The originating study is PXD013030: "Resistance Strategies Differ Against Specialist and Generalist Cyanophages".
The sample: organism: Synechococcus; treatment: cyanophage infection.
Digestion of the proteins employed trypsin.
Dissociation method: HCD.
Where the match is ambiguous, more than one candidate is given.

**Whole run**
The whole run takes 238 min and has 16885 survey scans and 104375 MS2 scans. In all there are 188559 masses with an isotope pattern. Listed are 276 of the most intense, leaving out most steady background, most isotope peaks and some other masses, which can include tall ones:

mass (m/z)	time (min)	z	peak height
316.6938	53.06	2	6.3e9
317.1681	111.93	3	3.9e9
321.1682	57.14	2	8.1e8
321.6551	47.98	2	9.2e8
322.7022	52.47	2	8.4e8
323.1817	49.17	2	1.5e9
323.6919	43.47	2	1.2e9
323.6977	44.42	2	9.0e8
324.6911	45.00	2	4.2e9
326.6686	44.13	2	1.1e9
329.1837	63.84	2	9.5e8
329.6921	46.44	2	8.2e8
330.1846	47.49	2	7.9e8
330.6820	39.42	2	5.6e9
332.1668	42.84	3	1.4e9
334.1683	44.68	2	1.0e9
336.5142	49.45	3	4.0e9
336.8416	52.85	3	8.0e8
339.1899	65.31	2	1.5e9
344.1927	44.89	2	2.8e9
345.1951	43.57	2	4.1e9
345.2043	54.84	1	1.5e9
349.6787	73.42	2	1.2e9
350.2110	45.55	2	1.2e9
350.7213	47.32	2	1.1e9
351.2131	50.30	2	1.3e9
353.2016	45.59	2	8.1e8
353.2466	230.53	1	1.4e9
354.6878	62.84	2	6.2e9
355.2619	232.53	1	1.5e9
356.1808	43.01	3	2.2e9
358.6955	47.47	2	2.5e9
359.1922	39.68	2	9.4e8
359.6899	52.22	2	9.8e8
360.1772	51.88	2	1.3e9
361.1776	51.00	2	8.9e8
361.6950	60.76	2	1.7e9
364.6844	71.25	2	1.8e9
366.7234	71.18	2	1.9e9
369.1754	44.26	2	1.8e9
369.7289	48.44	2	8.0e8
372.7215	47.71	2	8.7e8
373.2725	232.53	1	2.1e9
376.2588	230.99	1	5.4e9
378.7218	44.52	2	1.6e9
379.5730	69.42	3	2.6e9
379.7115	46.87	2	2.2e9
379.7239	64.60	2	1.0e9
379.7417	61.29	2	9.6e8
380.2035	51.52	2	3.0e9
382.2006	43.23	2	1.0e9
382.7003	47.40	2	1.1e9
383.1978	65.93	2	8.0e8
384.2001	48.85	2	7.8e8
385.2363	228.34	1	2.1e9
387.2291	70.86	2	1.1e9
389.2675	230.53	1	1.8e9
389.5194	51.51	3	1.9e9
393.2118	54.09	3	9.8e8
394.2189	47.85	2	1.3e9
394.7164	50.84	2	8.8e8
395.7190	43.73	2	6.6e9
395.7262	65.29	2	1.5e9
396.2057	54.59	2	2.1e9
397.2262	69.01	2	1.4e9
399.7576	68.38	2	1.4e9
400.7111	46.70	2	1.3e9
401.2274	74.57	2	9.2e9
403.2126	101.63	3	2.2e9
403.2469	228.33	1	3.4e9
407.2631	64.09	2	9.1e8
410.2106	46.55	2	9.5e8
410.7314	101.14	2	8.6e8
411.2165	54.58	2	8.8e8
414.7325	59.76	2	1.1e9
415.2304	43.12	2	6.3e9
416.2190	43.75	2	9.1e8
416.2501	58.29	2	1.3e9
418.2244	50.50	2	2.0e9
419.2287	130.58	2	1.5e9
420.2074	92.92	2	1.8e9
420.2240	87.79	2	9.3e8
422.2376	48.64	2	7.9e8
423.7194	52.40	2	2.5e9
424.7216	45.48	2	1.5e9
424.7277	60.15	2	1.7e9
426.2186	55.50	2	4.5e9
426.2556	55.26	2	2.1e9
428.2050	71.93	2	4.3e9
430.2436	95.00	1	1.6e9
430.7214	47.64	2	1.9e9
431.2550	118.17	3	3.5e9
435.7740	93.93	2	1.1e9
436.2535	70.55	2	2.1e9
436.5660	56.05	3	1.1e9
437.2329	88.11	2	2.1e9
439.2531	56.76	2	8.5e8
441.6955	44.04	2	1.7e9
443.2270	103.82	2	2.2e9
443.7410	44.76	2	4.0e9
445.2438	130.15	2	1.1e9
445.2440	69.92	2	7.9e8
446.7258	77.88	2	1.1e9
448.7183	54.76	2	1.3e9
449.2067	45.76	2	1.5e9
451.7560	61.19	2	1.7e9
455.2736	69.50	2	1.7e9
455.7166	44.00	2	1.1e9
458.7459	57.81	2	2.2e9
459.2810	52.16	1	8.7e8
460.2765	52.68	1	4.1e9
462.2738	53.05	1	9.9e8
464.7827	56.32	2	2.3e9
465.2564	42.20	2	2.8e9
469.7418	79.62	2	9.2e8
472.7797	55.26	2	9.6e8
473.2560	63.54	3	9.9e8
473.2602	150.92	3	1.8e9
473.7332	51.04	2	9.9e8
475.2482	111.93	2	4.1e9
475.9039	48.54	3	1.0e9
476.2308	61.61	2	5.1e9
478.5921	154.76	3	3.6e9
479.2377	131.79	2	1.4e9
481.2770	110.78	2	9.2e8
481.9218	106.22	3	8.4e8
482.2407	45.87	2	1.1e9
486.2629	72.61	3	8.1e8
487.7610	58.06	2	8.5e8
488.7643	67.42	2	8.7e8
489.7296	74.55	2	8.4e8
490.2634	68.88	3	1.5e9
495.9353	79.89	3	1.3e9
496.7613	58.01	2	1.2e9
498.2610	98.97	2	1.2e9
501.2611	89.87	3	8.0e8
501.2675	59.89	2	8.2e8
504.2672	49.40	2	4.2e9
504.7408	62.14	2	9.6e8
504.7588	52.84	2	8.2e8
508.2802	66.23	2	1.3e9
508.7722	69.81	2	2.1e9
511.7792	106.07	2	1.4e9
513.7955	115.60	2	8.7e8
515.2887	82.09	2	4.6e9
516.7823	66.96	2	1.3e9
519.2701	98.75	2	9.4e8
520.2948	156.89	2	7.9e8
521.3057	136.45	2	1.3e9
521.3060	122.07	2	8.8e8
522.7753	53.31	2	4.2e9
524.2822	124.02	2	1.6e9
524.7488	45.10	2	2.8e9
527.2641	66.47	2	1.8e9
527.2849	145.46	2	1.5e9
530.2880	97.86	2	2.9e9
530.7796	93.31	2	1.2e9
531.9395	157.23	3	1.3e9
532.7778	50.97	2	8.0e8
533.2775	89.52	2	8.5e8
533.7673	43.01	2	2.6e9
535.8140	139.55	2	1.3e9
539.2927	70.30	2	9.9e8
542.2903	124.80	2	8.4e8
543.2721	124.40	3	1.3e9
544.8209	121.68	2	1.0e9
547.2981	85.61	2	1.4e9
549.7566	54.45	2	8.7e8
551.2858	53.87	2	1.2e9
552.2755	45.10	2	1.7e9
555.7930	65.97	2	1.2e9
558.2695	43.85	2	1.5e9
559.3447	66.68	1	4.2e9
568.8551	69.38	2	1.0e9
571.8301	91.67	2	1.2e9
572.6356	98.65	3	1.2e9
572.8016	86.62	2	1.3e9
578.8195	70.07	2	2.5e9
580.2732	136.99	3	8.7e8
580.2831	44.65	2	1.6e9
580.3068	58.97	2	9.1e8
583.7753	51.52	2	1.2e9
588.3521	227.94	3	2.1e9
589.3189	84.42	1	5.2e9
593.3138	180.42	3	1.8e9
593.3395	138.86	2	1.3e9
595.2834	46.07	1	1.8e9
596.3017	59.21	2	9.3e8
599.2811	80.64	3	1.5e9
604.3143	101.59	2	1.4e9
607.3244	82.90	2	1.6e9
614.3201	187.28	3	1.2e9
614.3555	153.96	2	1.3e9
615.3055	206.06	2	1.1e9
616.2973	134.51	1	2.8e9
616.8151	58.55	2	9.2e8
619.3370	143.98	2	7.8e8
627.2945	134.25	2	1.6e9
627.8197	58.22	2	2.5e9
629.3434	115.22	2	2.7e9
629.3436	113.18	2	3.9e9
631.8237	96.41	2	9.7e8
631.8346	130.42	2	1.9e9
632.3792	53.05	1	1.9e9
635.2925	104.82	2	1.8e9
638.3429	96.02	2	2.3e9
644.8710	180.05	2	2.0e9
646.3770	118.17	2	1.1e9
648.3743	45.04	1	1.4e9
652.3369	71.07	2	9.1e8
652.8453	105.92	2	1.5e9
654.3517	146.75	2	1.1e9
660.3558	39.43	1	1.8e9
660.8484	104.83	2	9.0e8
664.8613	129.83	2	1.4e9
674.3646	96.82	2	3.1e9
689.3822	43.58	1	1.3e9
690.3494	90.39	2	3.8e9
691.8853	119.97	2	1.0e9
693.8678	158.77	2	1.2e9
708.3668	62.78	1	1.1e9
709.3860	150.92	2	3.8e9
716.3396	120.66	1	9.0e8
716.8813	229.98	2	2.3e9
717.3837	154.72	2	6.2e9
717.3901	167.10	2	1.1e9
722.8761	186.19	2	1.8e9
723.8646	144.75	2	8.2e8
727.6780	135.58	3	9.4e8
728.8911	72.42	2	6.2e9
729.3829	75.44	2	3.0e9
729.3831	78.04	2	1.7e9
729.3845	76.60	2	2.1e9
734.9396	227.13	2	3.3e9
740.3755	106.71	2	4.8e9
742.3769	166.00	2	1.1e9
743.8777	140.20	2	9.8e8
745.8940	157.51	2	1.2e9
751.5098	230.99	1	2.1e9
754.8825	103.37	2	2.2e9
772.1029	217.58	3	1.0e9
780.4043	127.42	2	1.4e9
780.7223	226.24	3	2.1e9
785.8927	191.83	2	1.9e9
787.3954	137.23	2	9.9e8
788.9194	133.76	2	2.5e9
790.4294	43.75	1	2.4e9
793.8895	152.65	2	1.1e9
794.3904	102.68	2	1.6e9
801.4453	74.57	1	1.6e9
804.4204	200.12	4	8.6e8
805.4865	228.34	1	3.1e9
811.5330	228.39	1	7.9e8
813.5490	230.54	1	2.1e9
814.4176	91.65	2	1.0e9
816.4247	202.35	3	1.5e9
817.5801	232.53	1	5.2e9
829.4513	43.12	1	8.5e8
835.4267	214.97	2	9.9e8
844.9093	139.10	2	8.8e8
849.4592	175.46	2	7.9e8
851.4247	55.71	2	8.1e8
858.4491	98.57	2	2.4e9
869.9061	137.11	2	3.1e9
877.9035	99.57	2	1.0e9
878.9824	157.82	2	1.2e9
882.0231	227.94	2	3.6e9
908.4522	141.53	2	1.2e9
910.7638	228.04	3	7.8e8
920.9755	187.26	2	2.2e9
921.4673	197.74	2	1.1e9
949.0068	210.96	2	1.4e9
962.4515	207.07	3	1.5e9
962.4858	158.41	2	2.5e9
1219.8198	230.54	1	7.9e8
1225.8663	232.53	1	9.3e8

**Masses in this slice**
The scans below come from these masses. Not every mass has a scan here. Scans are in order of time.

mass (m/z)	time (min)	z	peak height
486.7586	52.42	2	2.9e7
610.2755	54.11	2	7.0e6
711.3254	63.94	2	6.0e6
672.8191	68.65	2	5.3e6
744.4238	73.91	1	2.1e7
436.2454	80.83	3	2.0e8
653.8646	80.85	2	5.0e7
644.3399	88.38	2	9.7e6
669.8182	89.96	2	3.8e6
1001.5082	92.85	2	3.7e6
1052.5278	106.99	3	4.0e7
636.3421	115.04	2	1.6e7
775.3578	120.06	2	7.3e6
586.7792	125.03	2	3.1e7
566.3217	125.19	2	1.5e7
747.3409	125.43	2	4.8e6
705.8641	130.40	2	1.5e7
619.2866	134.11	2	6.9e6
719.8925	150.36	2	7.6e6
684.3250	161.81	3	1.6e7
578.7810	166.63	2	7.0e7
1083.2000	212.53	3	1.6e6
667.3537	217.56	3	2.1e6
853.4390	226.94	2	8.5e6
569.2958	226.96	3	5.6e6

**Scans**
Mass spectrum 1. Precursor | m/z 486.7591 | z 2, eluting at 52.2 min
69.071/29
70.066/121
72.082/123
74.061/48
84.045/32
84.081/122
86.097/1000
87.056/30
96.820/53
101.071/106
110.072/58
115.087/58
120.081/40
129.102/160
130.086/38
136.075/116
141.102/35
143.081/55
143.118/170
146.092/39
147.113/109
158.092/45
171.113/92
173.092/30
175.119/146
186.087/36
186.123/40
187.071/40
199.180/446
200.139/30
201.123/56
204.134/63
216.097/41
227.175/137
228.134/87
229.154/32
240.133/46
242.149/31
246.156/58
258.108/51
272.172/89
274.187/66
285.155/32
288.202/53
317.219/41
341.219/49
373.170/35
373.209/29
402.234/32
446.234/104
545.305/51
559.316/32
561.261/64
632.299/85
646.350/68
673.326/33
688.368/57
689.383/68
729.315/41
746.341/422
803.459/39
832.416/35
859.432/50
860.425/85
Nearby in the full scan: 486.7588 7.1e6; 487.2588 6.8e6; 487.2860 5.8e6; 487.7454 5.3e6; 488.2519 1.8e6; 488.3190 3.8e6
Top hit: IINADAEAR
Probability: 99%
Fragment assignments:
86.097	immonium L/I
199.180	a2
746.341	y7
175.119	y1
227.175	b2
446.234	y4
228.134	internal IN
632.299	y6
561.261	y5
246.156	y2
258.108	internal ADA
859.432	y8
341.219	b3
158.092	y1-NH3
729.315	y7-NH3
187.071	internal AD
186.087	internal NA
84.045	immonium E-H2O
200.139	internal IN-CO
87.056	immonium N

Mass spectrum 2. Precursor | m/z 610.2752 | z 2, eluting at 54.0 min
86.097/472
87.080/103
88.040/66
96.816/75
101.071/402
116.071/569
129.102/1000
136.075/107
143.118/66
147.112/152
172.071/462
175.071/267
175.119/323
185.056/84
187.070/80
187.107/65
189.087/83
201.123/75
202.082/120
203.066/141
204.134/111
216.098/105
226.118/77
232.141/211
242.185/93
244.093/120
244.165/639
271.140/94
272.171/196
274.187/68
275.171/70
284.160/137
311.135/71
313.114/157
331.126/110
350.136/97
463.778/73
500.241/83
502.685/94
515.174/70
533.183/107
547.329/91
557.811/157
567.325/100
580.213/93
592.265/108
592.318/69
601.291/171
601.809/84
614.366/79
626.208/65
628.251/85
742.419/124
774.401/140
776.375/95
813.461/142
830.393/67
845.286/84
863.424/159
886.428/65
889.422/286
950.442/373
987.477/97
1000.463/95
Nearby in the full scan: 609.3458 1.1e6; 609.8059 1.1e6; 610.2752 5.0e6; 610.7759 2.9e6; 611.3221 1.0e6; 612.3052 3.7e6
Top hit: DSQDSDNTIKP
Probability: 99%
Fragment assignments:
244.165	y2
116.071	y1
86.097	immonium L/I
101.071	immonium Q
889.422	y8
175.071	a2
313.114	b3-H2O
203.066	b2
774.401	y7
331.126	b3
533.183	b5
1000.463	y9-NH3
185.056	b2-H2O
845.286	b8-H2O
500.241	y9-H2O^2
515.174	b5-H2O
88.040	a1

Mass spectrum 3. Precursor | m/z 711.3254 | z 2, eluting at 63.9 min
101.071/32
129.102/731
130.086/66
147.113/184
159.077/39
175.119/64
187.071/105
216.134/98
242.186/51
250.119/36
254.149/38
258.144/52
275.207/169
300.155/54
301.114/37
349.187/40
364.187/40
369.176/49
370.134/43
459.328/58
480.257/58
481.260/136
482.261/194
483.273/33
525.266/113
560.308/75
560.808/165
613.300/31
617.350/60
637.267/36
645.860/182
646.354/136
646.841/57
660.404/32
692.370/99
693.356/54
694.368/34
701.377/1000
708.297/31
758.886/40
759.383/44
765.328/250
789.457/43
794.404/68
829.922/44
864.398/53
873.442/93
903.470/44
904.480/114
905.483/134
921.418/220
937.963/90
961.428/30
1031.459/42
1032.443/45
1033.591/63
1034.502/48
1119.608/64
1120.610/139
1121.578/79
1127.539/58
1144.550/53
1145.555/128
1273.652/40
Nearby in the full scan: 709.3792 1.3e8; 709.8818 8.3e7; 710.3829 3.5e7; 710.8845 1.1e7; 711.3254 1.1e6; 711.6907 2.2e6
Top hit: DGQSLGVGAGQM[Dioxidation]NR
Probability: 40%
Fragment assignments:
765.328	y7
921.418	y9
175.119	y1
864.398	y8
1034.502	y10
370.134	b4-H2O
301.114	b3
637.267	y5
101.071	immonium Q

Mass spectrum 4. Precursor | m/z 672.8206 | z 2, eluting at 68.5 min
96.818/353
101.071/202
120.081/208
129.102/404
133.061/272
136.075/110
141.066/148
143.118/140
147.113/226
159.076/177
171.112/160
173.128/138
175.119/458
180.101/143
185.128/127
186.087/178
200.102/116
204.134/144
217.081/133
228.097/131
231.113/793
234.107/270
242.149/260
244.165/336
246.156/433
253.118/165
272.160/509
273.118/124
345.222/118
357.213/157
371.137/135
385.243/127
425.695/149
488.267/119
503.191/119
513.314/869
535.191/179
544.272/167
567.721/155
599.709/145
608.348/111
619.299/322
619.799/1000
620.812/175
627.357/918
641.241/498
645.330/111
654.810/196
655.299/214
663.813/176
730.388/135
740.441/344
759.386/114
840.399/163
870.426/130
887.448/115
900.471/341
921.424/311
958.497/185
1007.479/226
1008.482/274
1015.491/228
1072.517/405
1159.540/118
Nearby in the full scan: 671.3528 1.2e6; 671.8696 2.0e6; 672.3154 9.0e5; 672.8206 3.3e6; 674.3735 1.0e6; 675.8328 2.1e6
Top hit: GGASGDC[Carbamidomethyl]INPAVAR
Probability: 99%
Fragment assignments:
627.357	y6
513.314	y5
175.119	y1
246.156	y2
1072.517	y10
740.441	y7
900.471	y8
242.149	internal AVA
1015.491	y9
186.087	b3
663.813	p-H2O^2
273.118	b4
503.191	internal DC[Carbamidomethyl]IN
345.222	y3
1159.540	y11

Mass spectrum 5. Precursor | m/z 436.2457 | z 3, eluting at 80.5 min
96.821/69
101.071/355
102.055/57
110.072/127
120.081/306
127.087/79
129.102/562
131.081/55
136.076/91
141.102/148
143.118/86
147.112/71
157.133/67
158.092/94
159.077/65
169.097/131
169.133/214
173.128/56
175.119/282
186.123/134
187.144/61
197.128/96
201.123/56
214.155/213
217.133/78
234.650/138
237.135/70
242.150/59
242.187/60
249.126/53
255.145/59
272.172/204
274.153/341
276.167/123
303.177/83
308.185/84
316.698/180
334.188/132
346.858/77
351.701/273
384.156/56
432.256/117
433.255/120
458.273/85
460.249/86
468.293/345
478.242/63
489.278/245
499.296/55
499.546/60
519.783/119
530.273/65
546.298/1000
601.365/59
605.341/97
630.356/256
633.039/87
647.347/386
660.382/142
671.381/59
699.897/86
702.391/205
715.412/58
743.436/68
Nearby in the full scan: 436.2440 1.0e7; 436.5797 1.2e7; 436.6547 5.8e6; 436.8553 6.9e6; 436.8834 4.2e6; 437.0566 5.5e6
Top hit: PVHVNITGGGVTR
Probability: 99%
Fragment assignments:
546.298	y6
647.347	y7
274.153	b5^2
175.119	y1
489.278	y5
169.133	a2
660.382	b6
334.188	b3
110.072	immonium H
276.167	y2
433.255	b4
432.256	y4
605.341	y12^2
197.128	b2
158.092	y1-NH3
217.133	b4^2
530.273	b5-NH3

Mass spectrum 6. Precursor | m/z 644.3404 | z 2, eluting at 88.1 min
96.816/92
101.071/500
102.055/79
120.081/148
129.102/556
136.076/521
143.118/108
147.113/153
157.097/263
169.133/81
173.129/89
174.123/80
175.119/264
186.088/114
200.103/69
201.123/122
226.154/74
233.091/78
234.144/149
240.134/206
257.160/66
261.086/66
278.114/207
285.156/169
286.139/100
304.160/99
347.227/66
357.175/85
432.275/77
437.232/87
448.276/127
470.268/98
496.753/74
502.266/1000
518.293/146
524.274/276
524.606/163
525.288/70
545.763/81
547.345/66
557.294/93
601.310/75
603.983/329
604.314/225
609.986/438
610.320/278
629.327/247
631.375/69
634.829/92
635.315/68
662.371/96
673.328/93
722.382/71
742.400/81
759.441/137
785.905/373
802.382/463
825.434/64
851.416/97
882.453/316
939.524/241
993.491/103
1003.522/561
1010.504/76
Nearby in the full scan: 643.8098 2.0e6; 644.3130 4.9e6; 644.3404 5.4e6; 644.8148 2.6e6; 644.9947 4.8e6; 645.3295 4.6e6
Top hit: VGQPM[Oxidation]QITIER
Probability: 99%
Fragment assignments:
502.266	y8^2
1003.522	y8
129.102	a2
101.071	immonium Q
175.119	y1
157.097	b2
939.524	y8-CH4SO
285.156	b3
518.293	y4
759.441	y6
304.160	y2
470.268	y8-CH4SO^2
557.294	y9-H2O^2
102.055	immonium E
631.375	y5
257.160	a3

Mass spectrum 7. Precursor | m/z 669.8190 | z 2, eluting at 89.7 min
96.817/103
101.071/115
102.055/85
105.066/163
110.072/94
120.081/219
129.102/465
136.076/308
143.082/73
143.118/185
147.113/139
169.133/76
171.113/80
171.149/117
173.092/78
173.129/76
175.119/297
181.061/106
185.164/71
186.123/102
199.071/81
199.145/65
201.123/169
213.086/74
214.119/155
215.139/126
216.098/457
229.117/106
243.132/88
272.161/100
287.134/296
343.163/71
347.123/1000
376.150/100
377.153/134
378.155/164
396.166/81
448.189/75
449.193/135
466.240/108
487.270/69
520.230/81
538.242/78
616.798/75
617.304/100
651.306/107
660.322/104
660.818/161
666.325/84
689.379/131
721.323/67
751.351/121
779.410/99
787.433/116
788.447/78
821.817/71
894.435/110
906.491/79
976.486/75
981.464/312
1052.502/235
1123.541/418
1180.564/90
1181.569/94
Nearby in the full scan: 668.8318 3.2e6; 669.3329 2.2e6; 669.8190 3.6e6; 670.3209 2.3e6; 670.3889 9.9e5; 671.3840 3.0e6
Top hit: SQAASDLM[Dioxidation]QSIR
Probability: 85%
Fragment assignments:
216.098	b2
1123.541	y10
981.464	y8
175.119	y1
287.134	b3
1052.502	y9
660.818	p-H2O^2
101.071	immonium Q
894.435	y7
779.410	y6
666.325	y5
199.071	b2-NH3

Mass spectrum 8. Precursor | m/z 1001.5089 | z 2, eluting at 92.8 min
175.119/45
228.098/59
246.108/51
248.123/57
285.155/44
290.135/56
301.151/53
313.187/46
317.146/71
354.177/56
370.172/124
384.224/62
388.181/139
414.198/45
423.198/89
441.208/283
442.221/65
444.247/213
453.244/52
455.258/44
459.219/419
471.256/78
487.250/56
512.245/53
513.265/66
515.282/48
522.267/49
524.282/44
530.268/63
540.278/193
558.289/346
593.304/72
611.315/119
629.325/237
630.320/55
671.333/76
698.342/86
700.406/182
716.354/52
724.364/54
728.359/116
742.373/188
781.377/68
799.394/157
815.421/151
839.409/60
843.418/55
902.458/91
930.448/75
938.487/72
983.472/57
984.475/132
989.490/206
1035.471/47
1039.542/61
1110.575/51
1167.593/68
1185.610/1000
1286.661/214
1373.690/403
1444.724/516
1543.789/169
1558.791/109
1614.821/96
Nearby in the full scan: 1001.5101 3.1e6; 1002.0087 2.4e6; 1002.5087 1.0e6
Top hit: SSAAAAVASTPVSSN[Deamidated]GKAPVTAG
Probability: 99%
Fragment assignments:
1185.610	y13
1444.724	y16
459.219	b6
1373.690	y15
558.289	b7
441.208	b6-H2O
629.325	b8
1286.661	y14
444.247	y5
989.490	y11
540.278	b7-H2O
700.406	y8
1543.789	y17
799.394	b10-H2O
815.421	y9
388.181	b5
370.172	b5-H2O
611.315	b8-H2O
1614.821	y18
902.458	y10
698.342	b9-H2O
593.304	y13^2
317.146	b4
1167.593	y13-H2O
228.098	b3-H2O
248.123	y3
301.151	internal N[Deamidated]GK
716.354	b9
246.108	b3
515.282	y6
313.187	internal AAAV
285.155	internal AAAA

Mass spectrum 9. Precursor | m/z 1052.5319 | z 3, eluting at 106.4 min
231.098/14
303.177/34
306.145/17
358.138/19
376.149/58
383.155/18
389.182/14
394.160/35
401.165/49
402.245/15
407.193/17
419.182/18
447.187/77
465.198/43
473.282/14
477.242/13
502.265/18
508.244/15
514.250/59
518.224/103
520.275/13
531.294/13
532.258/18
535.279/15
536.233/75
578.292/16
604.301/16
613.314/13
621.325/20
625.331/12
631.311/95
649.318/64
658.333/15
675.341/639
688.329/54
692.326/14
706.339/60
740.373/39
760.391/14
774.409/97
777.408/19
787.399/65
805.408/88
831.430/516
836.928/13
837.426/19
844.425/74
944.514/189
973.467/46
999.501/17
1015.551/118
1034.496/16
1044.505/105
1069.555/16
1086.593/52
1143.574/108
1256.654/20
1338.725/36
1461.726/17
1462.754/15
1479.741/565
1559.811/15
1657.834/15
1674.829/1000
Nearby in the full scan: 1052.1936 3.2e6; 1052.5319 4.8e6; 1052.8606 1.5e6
Top hit: unassigned

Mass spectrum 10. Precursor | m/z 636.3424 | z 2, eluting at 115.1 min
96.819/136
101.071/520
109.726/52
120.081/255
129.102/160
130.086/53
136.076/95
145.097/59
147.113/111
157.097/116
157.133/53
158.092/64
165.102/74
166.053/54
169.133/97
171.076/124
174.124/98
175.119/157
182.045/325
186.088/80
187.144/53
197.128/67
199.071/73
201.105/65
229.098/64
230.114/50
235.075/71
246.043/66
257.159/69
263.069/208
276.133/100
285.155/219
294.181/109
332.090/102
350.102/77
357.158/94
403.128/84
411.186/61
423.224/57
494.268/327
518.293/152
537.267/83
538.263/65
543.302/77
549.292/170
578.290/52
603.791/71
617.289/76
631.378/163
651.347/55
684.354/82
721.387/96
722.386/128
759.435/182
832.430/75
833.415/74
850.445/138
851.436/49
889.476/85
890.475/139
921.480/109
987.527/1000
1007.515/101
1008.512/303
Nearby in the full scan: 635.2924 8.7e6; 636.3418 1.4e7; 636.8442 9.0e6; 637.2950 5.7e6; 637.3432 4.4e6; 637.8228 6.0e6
Compared with scan 6, the neutral mass is about 16.00 Da lighter. The peaks in common include scan 6's b2, b3, y1, y4, y5 and y6. Shifted by that mass, divided by the ion's charge: scan 6's y8 to 987.527, y8^2 to 494.268.
Top hit: VGQPMQITIER
Probability: 99%
Fragment assignments:
987.527	y8
101.071	immonium Q
494.268	y8^2
285.155	b3
759.435	y6
549.292	y9-H2O^2
631.378	y5
129.102	a2
175.119	y1
518.293	y4
890.475	y7
157.097	b2
357.158	internal QPM
257.159	a3
158.092	y1-NH3
578.290	y10-NH3^2
Probably mixed in: DM[Oxidation]SAQALNEFK [z=2] - y1 147.113, b2 263.069, y2 294.181, b3 350.102, y3 423.224, y4 537.267, y6 721.387, y9 1007.515

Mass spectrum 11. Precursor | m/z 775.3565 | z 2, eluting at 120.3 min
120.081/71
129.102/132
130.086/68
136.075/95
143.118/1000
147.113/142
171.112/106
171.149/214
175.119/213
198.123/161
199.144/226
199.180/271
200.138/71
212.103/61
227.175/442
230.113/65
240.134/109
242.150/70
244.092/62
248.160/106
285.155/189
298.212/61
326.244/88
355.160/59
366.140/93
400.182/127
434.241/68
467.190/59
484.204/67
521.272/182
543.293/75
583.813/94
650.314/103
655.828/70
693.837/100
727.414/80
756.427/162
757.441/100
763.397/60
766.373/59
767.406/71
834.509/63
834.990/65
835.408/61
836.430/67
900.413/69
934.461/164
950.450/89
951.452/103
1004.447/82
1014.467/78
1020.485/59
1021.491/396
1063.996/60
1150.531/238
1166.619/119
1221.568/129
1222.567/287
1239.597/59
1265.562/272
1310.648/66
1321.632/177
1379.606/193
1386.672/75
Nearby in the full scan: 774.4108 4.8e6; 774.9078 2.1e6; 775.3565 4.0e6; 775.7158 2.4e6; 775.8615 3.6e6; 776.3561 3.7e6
Top hit: [Carbamidomethyl]-LNDESGNLESWTK
Probability: 85%
Fragment assignments:
143.118	a1
1021.491	y9
1265.562	y11
1150.531	y10
1379.606	y12
285.155	b2
521.272	y4
934.461	y8
147.113	y1
129.102	y1-H2O
400.182	b3
171.112	b1
248.160	y2
650.314	y5
900.413	b8
130.086	y1-NH3
434.241	y3
763.397	y6

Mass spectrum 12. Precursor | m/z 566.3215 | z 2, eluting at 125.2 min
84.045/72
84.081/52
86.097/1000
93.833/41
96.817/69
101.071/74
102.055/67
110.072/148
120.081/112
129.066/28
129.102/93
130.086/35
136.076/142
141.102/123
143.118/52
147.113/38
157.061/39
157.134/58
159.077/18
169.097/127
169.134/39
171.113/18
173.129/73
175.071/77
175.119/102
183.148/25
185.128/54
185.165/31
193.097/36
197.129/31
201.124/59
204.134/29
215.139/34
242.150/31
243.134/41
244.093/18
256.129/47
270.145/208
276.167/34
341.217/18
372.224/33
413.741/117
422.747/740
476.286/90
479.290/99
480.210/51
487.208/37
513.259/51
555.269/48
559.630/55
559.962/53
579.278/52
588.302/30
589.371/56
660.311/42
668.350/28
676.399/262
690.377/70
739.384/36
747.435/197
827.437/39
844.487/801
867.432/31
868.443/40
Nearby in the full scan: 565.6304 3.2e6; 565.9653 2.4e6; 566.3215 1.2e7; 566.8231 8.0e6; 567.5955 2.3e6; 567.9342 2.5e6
Top hit: SSLPASLSLTR
Probability: 99%
Fragment assignments:
86.097	immonium L/I
844.487	y8
422.747	y8^2
676.399	y6
270.145	b3-H2O
747.435	y7
169.097	internal PA
141.102	internal PA-CO
413.741	y8-H2O^2
175.119	y1
479.290	y9^2
476.286	y4
175.071	b2
173.129	internal SL-CO
201.124	internal SL
589.371	y5
256.129	internal PAS
157.061	b2-H2O
276.167	y2
215.139	internal LT
372.224	y3-NH3
197.129	internal LT-H2O
159.077	internal AS

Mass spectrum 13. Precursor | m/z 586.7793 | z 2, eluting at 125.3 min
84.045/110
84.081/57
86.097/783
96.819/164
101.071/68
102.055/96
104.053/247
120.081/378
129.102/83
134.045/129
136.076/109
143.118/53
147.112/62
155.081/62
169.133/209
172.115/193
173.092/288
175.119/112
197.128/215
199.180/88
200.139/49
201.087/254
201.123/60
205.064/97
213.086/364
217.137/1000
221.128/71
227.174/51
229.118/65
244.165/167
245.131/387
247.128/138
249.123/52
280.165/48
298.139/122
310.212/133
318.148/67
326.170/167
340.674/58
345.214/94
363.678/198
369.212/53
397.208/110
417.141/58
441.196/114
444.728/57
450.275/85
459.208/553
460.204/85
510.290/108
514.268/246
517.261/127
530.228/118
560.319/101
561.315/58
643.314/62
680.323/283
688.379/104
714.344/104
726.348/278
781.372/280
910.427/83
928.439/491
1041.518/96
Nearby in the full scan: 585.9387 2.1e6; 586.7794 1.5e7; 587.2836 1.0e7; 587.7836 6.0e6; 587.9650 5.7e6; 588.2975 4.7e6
Top hit: AEPVLGM[Oxidation]PDLD
Probability: 99%
Fragment assignments:
86.097	immonium L/I
459.208	y4
173.092	a2
201.087	b2
104.053	immonium M
514.268	internal PVLGM[Oxidation]
326.170	internal EPV
247.128	y2
310.212	internal PVL
134.045	y1
298.139	b3
441.196	y4-H2O
397.208	b4
84.045	immonium E-H2O
510.290	b5
714.344	b7
102.055	immonium E
318.148	internal LGM[Oxidation]
229.118	y2-H2O
417.141	internal GM[Oxidation]PD
369.212	a4

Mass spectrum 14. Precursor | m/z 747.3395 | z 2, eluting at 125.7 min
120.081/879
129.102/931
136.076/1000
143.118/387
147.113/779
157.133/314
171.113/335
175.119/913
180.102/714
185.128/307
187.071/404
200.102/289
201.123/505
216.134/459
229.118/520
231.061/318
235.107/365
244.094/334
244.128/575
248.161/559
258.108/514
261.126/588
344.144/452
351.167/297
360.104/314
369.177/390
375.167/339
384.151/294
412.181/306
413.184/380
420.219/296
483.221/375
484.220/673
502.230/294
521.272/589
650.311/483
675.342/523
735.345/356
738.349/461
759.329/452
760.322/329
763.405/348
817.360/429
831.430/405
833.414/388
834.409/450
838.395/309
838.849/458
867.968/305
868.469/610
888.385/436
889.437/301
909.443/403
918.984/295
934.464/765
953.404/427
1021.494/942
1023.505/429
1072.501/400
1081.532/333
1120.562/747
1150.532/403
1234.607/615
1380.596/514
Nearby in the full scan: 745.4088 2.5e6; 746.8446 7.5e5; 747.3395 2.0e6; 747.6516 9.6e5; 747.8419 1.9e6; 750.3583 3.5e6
Against scan 11, the neutral mass is about 56.03 Da lighter. The peaks in common include that scan's y1, y2, y4, y5, y6, y8, y9 and y10. Moved by the same mass: that scan's b2 to 229.118, b3 to 344.144.
Top hit: LN[Deamidated]DESGNLESWTK
Probability: 99%
Fragment assignments:
1021.494	y9
129.102	y1-H2O
147.113	y1
934.464	y8
521.272	y4
248.161	y2
229.118	b2
1380.596	y12
201.123	a2
650.311	y5
344.144	b3
1150.532	y10
763.405	y6
375.167	internal SWT
360.104	internal N[Deamidated]DE

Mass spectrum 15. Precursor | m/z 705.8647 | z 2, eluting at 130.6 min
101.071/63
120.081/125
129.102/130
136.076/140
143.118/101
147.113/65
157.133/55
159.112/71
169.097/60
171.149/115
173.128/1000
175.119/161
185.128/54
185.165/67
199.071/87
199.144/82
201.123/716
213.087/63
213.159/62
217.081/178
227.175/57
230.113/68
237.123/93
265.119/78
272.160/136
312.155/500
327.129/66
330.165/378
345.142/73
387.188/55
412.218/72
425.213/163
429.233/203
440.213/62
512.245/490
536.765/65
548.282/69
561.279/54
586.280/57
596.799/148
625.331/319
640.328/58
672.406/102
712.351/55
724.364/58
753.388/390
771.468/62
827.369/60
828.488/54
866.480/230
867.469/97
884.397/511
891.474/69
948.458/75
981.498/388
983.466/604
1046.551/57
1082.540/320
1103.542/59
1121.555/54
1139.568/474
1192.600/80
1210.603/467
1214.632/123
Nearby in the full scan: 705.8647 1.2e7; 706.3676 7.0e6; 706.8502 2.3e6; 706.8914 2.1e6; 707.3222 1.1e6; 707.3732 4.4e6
Top hit: SLAGTDLQISSYR
Probability: 99%
Fragment assignments:
173.128	a2
201.123	b2
512.245	y4
1139.568	y10
1210.603	y11
753.388	y6
981.498	y8
1082.540	y9
625.331	y5
425.213	y3
175.119	y1
596.799	y11-H2O^2
136.076	immonium Y
272.160	b3
1192.600	y11-H2O
345.142	internal AGTD
412.218	b5-H2O
230.113	internal AGT
101.071	immonium Q
640.328	b7-H2O
387.188	internal GTDL
157.133	internal LA-CO
561.279	y10-H2O^2
185.128	internal LA
1121.555	y10-H2O
Probably mixed in: DTLVVGDDTFTTK [z=2] - y1 147.113, b2 217.081, b3 330.165, b4 429.233, y6 712.351, y8 884.397, y9 983.466

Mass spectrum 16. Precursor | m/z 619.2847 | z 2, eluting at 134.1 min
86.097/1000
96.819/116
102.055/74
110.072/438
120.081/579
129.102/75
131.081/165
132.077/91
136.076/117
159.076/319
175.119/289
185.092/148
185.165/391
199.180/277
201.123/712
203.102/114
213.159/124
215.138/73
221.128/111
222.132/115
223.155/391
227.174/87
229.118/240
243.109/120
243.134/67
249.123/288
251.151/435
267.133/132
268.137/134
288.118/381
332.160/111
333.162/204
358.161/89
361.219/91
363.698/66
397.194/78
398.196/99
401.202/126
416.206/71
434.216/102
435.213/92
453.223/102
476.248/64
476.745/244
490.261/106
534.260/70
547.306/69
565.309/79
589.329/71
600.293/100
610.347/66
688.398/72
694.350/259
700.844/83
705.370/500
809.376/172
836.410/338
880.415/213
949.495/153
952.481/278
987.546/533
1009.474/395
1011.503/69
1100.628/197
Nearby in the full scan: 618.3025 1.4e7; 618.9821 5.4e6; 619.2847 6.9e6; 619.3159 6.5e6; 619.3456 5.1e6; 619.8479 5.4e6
Top hit: DIEADGFSIDR
Probability: 90%
Fragment assignments:
86.097	immonium L/I
201.123	a2
120.081	immonium F
175.119	y1
694.350	y6
229.118	b2
880.415	y8
809.376	y7
490.261	y4
358.161	b3
102.055	immonium E

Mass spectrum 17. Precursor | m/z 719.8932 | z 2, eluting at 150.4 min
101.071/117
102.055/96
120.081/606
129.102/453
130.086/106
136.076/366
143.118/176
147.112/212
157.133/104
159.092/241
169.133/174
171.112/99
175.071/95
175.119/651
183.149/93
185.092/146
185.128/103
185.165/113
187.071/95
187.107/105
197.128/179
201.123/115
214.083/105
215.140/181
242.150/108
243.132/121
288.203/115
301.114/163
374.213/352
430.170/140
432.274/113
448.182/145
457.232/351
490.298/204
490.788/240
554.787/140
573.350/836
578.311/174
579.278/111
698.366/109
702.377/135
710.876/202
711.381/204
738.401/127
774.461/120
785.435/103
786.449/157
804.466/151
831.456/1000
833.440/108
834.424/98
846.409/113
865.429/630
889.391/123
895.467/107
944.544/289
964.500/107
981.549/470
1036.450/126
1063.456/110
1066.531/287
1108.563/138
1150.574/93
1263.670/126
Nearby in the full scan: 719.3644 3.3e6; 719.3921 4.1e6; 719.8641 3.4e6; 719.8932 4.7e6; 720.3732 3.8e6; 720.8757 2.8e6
Top hit: WNRPVPDVWLR picked at isotope +1
Probability: 99%
Fragment assignments:
573.350	y4
175.119	y1
865.429	b7
981.549	y8
457.232	b3
159.092	immonium W
711.381	p-NH3^2+i
710.876	p-NH3^2
1263.670	b10
288.203	y2
964.500	b8
785.435	y6
1150.574	b9

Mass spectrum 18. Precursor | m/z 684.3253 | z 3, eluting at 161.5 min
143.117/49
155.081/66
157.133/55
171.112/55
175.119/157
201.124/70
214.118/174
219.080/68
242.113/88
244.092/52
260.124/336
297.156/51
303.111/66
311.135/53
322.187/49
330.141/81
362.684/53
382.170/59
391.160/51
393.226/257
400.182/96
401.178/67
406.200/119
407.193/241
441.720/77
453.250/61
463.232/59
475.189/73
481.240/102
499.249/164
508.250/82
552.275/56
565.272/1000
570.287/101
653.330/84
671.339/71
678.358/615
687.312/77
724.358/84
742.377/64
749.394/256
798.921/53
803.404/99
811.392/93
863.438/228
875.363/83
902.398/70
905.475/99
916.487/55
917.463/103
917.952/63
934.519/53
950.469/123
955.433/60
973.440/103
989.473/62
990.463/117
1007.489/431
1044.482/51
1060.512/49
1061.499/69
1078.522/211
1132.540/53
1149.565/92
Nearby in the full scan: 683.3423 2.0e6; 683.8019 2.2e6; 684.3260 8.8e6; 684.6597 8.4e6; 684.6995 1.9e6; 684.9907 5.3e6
Top hit: GPSSAVATAC[Carbamidomethyl]AAGSNAIGDAFR
Probability: 99%
Fragment assignments:
565.272	y5
678.358	y6
1007.489	y10
393.226	y3
749.394	y7
863.438	y8
1078.522	y11
214.118	a3
499.249	b6
175.119	y1
950.469	y9
990.463	y10-NH3
973.440	b11
481.240	b6-H2O
570.287	b7
400.182	b5
1149.565	y12
242.113	b3
653.330	b8-H2O
724.358	b9-H2O
508.250	y4
330.141	internal AGSN
671.339	b8
902.398	b10
1061.499	y11-NH3
303.111	internal AC[Carbamidomethyl]A
155.081	b2
742.377	b9
989.473	y10-H2O
955.433	b11-H2O
382.170	b5-H2O
552.275	b7-H2O
171.112	internal AV
1132.540	y12-NH3
311.135	b4-H2O
244.092	internal GDA
391.160	internal GDAF
1044.482	b12
322.187	y2
1060.512	y11-H2O
143.117	internal AV-CO

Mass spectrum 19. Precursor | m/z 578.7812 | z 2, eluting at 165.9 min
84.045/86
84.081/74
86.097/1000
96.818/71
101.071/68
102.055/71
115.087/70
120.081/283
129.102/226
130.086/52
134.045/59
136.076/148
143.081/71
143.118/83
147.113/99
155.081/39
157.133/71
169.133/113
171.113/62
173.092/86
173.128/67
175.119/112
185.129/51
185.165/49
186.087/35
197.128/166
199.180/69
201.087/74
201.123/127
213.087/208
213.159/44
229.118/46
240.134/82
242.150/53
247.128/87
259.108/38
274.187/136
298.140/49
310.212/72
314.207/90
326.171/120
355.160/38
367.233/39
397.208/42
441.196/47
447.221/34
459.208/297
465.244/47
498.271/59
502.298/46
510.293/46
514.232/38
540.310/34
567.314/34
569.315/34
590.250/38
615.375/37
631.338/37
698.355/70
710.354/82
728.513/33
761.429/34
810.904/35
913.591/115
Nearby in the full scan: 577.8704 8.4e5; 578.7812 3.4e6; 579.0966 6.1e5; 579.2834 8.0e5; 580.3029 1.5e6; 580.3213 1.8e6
Against scan 13, the neutral mass is about 16.00 Da lighter. Recurring here: scan 13's b2, b3, b4, b5, y1, y2 and y4. Shifted by that mass: that scan's b7 to 698.355.
Top hit: AEPVLGMPDLD
Probability: 99%
Fragment assignments:
86.097	immonium L/I
459.208	y4
326.171	internal EPV
247.128	y2
84.045	immonium E-H2O
173.092	a2
201.087	b2
310.212	internal PVL
102.055	immonium E
698.355	b7
498.271	internal PVLGM
134.045	y1
298.140	b3
441.196	y4-H2O
510.293	b5
229.118	y2-H2O
397.208	b4
367.233	internal PVLG
590.250	y5
567.314	b6

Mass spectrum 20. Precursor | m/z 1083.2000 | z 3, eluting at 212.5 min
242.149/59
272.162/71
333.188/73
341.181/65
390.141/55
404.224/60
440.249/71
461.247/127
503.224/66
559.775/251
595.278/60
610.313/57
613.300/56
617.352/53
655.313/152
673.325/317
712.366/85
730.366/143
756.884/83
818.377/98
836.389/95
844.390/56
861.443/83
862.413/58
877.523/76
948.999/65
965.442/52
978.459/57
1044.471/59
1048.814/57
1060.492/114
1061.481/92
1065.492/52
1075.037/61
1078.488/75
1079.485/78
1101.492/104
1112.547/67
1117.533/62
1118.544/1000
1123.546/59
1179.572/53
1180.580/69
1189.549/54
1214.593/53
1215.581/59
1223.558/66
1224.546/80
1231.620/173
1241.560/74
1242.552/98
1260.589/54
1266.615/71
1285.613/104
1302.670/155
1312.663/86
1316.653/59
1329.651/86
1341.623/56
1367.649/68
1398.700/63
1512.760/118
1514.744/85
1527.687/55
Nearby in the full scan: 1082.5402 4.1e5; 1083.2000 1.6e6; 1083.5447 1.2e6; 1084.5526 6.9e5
Top hit: TVSAVSGQPGDLTVQMSDGLALPC[Carbamidomethyl]GGVLMATGR picked at isotope +2
Probability: 45%
Alternative assignments: TVSAVSGQPGDLTVQ[Deamidated]MSDGLALPC[Carbamidomethyl]GGVLMATGR picked at isotope +1 (40%)
Fragment assignments under the best match:
1118.544	y11
559.775	y11^2
1231.620	y12
1302.670	y13
730.366	b8
1312.663	b14
712.366	b8-H2O
1514.744	y31-NH3^2
333.188	y3
440.249	b5-H2O
1112.547	b12
341.181	b4-H2O
1398.700	y14-NH3
404.224	y4
242.149	internal GLA
1214.593	y12-NH3

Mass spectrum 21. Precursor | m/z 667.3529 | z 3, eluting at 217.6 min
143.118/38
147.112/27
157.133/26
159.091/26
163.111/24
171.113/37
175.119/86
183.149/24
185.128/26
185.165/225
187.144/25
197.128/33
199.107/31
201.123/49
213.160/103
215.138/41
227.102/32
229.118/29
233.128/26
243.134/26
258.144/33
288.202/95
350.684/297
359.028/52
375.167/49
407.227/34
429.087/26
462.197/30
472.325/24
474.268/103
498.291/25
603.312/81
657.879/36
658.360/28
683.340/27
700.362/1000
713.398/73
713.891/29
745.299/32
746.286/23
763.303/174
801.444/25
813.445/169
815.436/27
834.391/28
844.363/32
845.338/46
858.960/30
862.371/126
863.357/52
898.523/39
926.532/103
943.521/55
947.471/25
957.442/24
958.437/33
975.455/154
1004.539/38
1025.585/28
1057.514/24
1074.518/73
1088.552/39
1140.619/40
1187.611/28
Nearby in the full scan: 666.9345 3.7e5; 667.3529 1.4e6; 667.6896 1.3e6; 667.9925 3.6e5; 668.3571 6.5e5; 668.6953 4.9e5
Top hit: VIPYNSWDVLLPEGELR
Probability: 99%
Fragment assignments:
700.362	y6
350.684	y6^2
185.165	a2
763.303	internal PYNSWD
813.445	y7
975.455	b8
474.268	y4
926.532	y8
213.160	b2
288.202	y2
175.119	y1
603.312	y5
1074.518	b9
375.167	internal PYN
215.138	internal EL-CO
1140.619	y10
407.227	y7^2
958.437	b8-NH3
227.102	internal PE
199.107	internal PE-CO
462.197	internal PYNS
1187.611	b10
683.340	y6-NH3
159.091	immonium W
243.134	internal EL
957.442	b8-H2O

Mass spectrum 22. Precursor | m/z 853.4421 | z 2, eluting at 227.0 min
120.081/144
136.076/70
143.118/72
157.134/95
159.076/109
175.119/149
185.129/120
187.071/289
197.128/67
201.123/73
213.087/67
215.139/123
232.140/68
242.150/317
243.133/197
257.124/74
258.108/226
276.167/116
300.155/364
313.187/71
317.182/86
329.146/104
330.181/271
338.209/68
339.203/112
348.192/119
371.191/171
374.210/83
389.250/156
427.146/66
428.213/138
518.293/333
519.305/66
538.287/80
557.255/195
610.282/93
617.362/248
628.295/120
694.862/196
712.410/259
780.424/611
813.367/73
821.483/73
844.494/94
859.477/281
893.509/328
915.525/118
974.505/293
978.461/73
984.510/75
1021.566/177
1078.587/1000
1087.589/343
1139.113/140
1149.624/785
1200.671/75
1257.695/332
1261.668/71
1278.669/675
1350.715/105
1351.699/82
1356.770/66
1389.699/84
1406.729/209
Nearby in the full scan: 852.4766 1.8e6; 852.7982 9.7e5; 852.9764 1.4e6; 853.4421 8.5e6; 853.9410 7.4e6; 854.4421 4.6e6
Top hit: DALQEAGQIYVELTR
Probability: 99%
Fragment assignments:
1078.587	y9
1149.624	y10
1278.669	y11
780.424	y6
300.155	b3
518.293	y4
893.509	y7
242.150	internal LQ
187.071	b2
617.362	y5
258.108	internal QE
1406.729	y12
243.133	internal EL
694.862	y12-H2O^2
557.255	b5
1021.566	y8
371.191	internal LQE
389.250	y3
175.119	y1
428.213	b4
215.139	internal LT
185.129	internal AL
628.295	b6
276.167	y2
159.076	a2
329.146	internal QEA
157.134	internal AL-CO
610.282	b6-H2O
1389.699	y12-NH3
257.124	internal AGQ
813.367	b8
313.187	internal ALQ
136.076	immonium Y
197.128	internal LT-H2O

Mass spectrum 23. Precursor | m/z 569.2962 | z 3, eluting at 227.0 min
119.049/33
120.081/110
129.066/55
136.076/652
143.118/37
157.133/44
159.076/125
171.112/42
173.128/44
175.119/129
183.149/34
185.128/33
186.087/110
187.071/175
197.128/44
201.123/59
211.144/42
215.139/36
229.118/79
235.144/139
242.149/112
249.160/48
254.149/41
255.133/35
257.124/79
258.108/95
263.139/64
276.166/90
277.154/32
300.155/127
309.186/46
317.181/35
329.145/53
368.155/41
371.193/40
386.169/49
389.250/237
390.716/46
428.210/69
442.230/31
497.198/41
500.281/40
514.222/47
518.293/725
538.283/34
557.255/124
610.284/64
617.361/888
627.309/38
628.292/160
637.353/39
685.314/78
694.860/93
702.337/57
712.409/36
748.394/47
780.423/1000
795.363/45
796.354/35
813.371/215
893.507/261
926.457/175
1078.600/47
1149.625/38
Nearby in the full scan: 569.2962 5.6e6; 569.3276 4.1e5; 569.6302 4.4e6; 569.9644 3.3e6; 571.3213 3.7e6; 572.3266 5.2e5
Same neutral mass as scan 22, at another charge and at about the same time. Shared peaks include that scan's y1, y2, y3, y4, y5, y6, y7 and y10.
Top hit: DALQEAGQIYVELTR
Probability: 99%
Fragment assignments:
780.423	y6
617.361	y5
518.293	y4
136.076	immonium Y
893.507	y7
389.250	y3
813.371	b8
187.071	b2
926.457	b9
628.292	b6
235.144	internal YV-CO
175.119	y1
300.155	b3
159.076	a2
557.255	b5
242.149	internal LQ
186.087	internal GQ
258.108	internal QE
694.860	y12-H2O^2
276.166	y2
229.118	internal VE
257.124	internal AGQ
685.314	b7
428.210	b4
610.284	b6-H2O
263.139	internal YV
201.123	internal VE-CO
129.066	internal AG
329.145	internal QEA
386.169	internal QEAG
249.160	internal IY-CO
309.186	y5^2
390.716	y6^2
795.363	b8-H2O
157.133	internal AL-CO
197.128	internal LT-H2O
500.281	y4-H2O
371.193	internal LQE
1149.625	y10
215.139	internal LT
796.354	b8-NH3
185.128	internal AL
277.154	internal IY
442.230	internal ALQE

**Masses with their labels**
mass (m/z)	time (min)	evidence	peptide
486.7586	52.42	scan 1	IINADAEAR
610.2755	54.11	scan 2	DSQDSDNTIKP
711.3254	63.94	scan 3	DGQSLGVGAGQM[Dioxidation]NR (only a guess)
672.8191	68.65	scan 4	GGASGDC[Carbamidomethyl]INPAVAR
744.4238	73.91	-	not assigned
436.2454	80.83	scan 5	PVHVNITGGGVTR
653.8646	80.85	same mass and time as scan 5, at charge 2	PVHVNITGGGVTR
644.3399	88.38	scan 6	VGQPM[Oxidation]QITIER
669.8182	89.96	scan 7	SQAASDLM[Dioxidation]QSIR
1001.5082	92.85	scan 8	SSAAAAVASTPVSSN[Deamidated]GKAPVTAG
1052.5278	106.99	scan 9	not assigned
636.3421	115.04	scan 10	VGQPMQITIER
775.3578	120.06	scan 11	[Carbamidomethyl]-LNDESGNLESWTK
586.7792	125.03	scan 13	AEPVLGM[Oxidation]PDLD
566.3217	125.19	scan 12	SSLPASLSLTR
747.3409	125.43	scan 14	LN[Deamidated]DESGNLESWTK
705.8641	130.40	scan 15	SLAGTDLQISSYR
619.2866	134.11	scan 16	DIEADGFSIDR
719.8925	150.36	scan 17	WNRPVPDVWLR picked at isotope +1
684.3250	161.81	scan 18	GPSSAVATAC[Carbamidomethyl]AAGSNAIGDAFR
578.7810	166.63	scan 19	AEPVLGMPDLD
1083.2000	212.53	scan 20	TVSAVSGQPGDLTVQMSDGLALPC[Carbamidomethyl]GGVLMATGR picked at isotope +2 (uncertain)
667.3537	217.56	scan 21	VIPYNSWDVLLPEGELR
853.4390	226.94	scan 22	DALQEAGQIYVELTR
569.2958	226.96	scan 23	DALQEAGQIYVELTR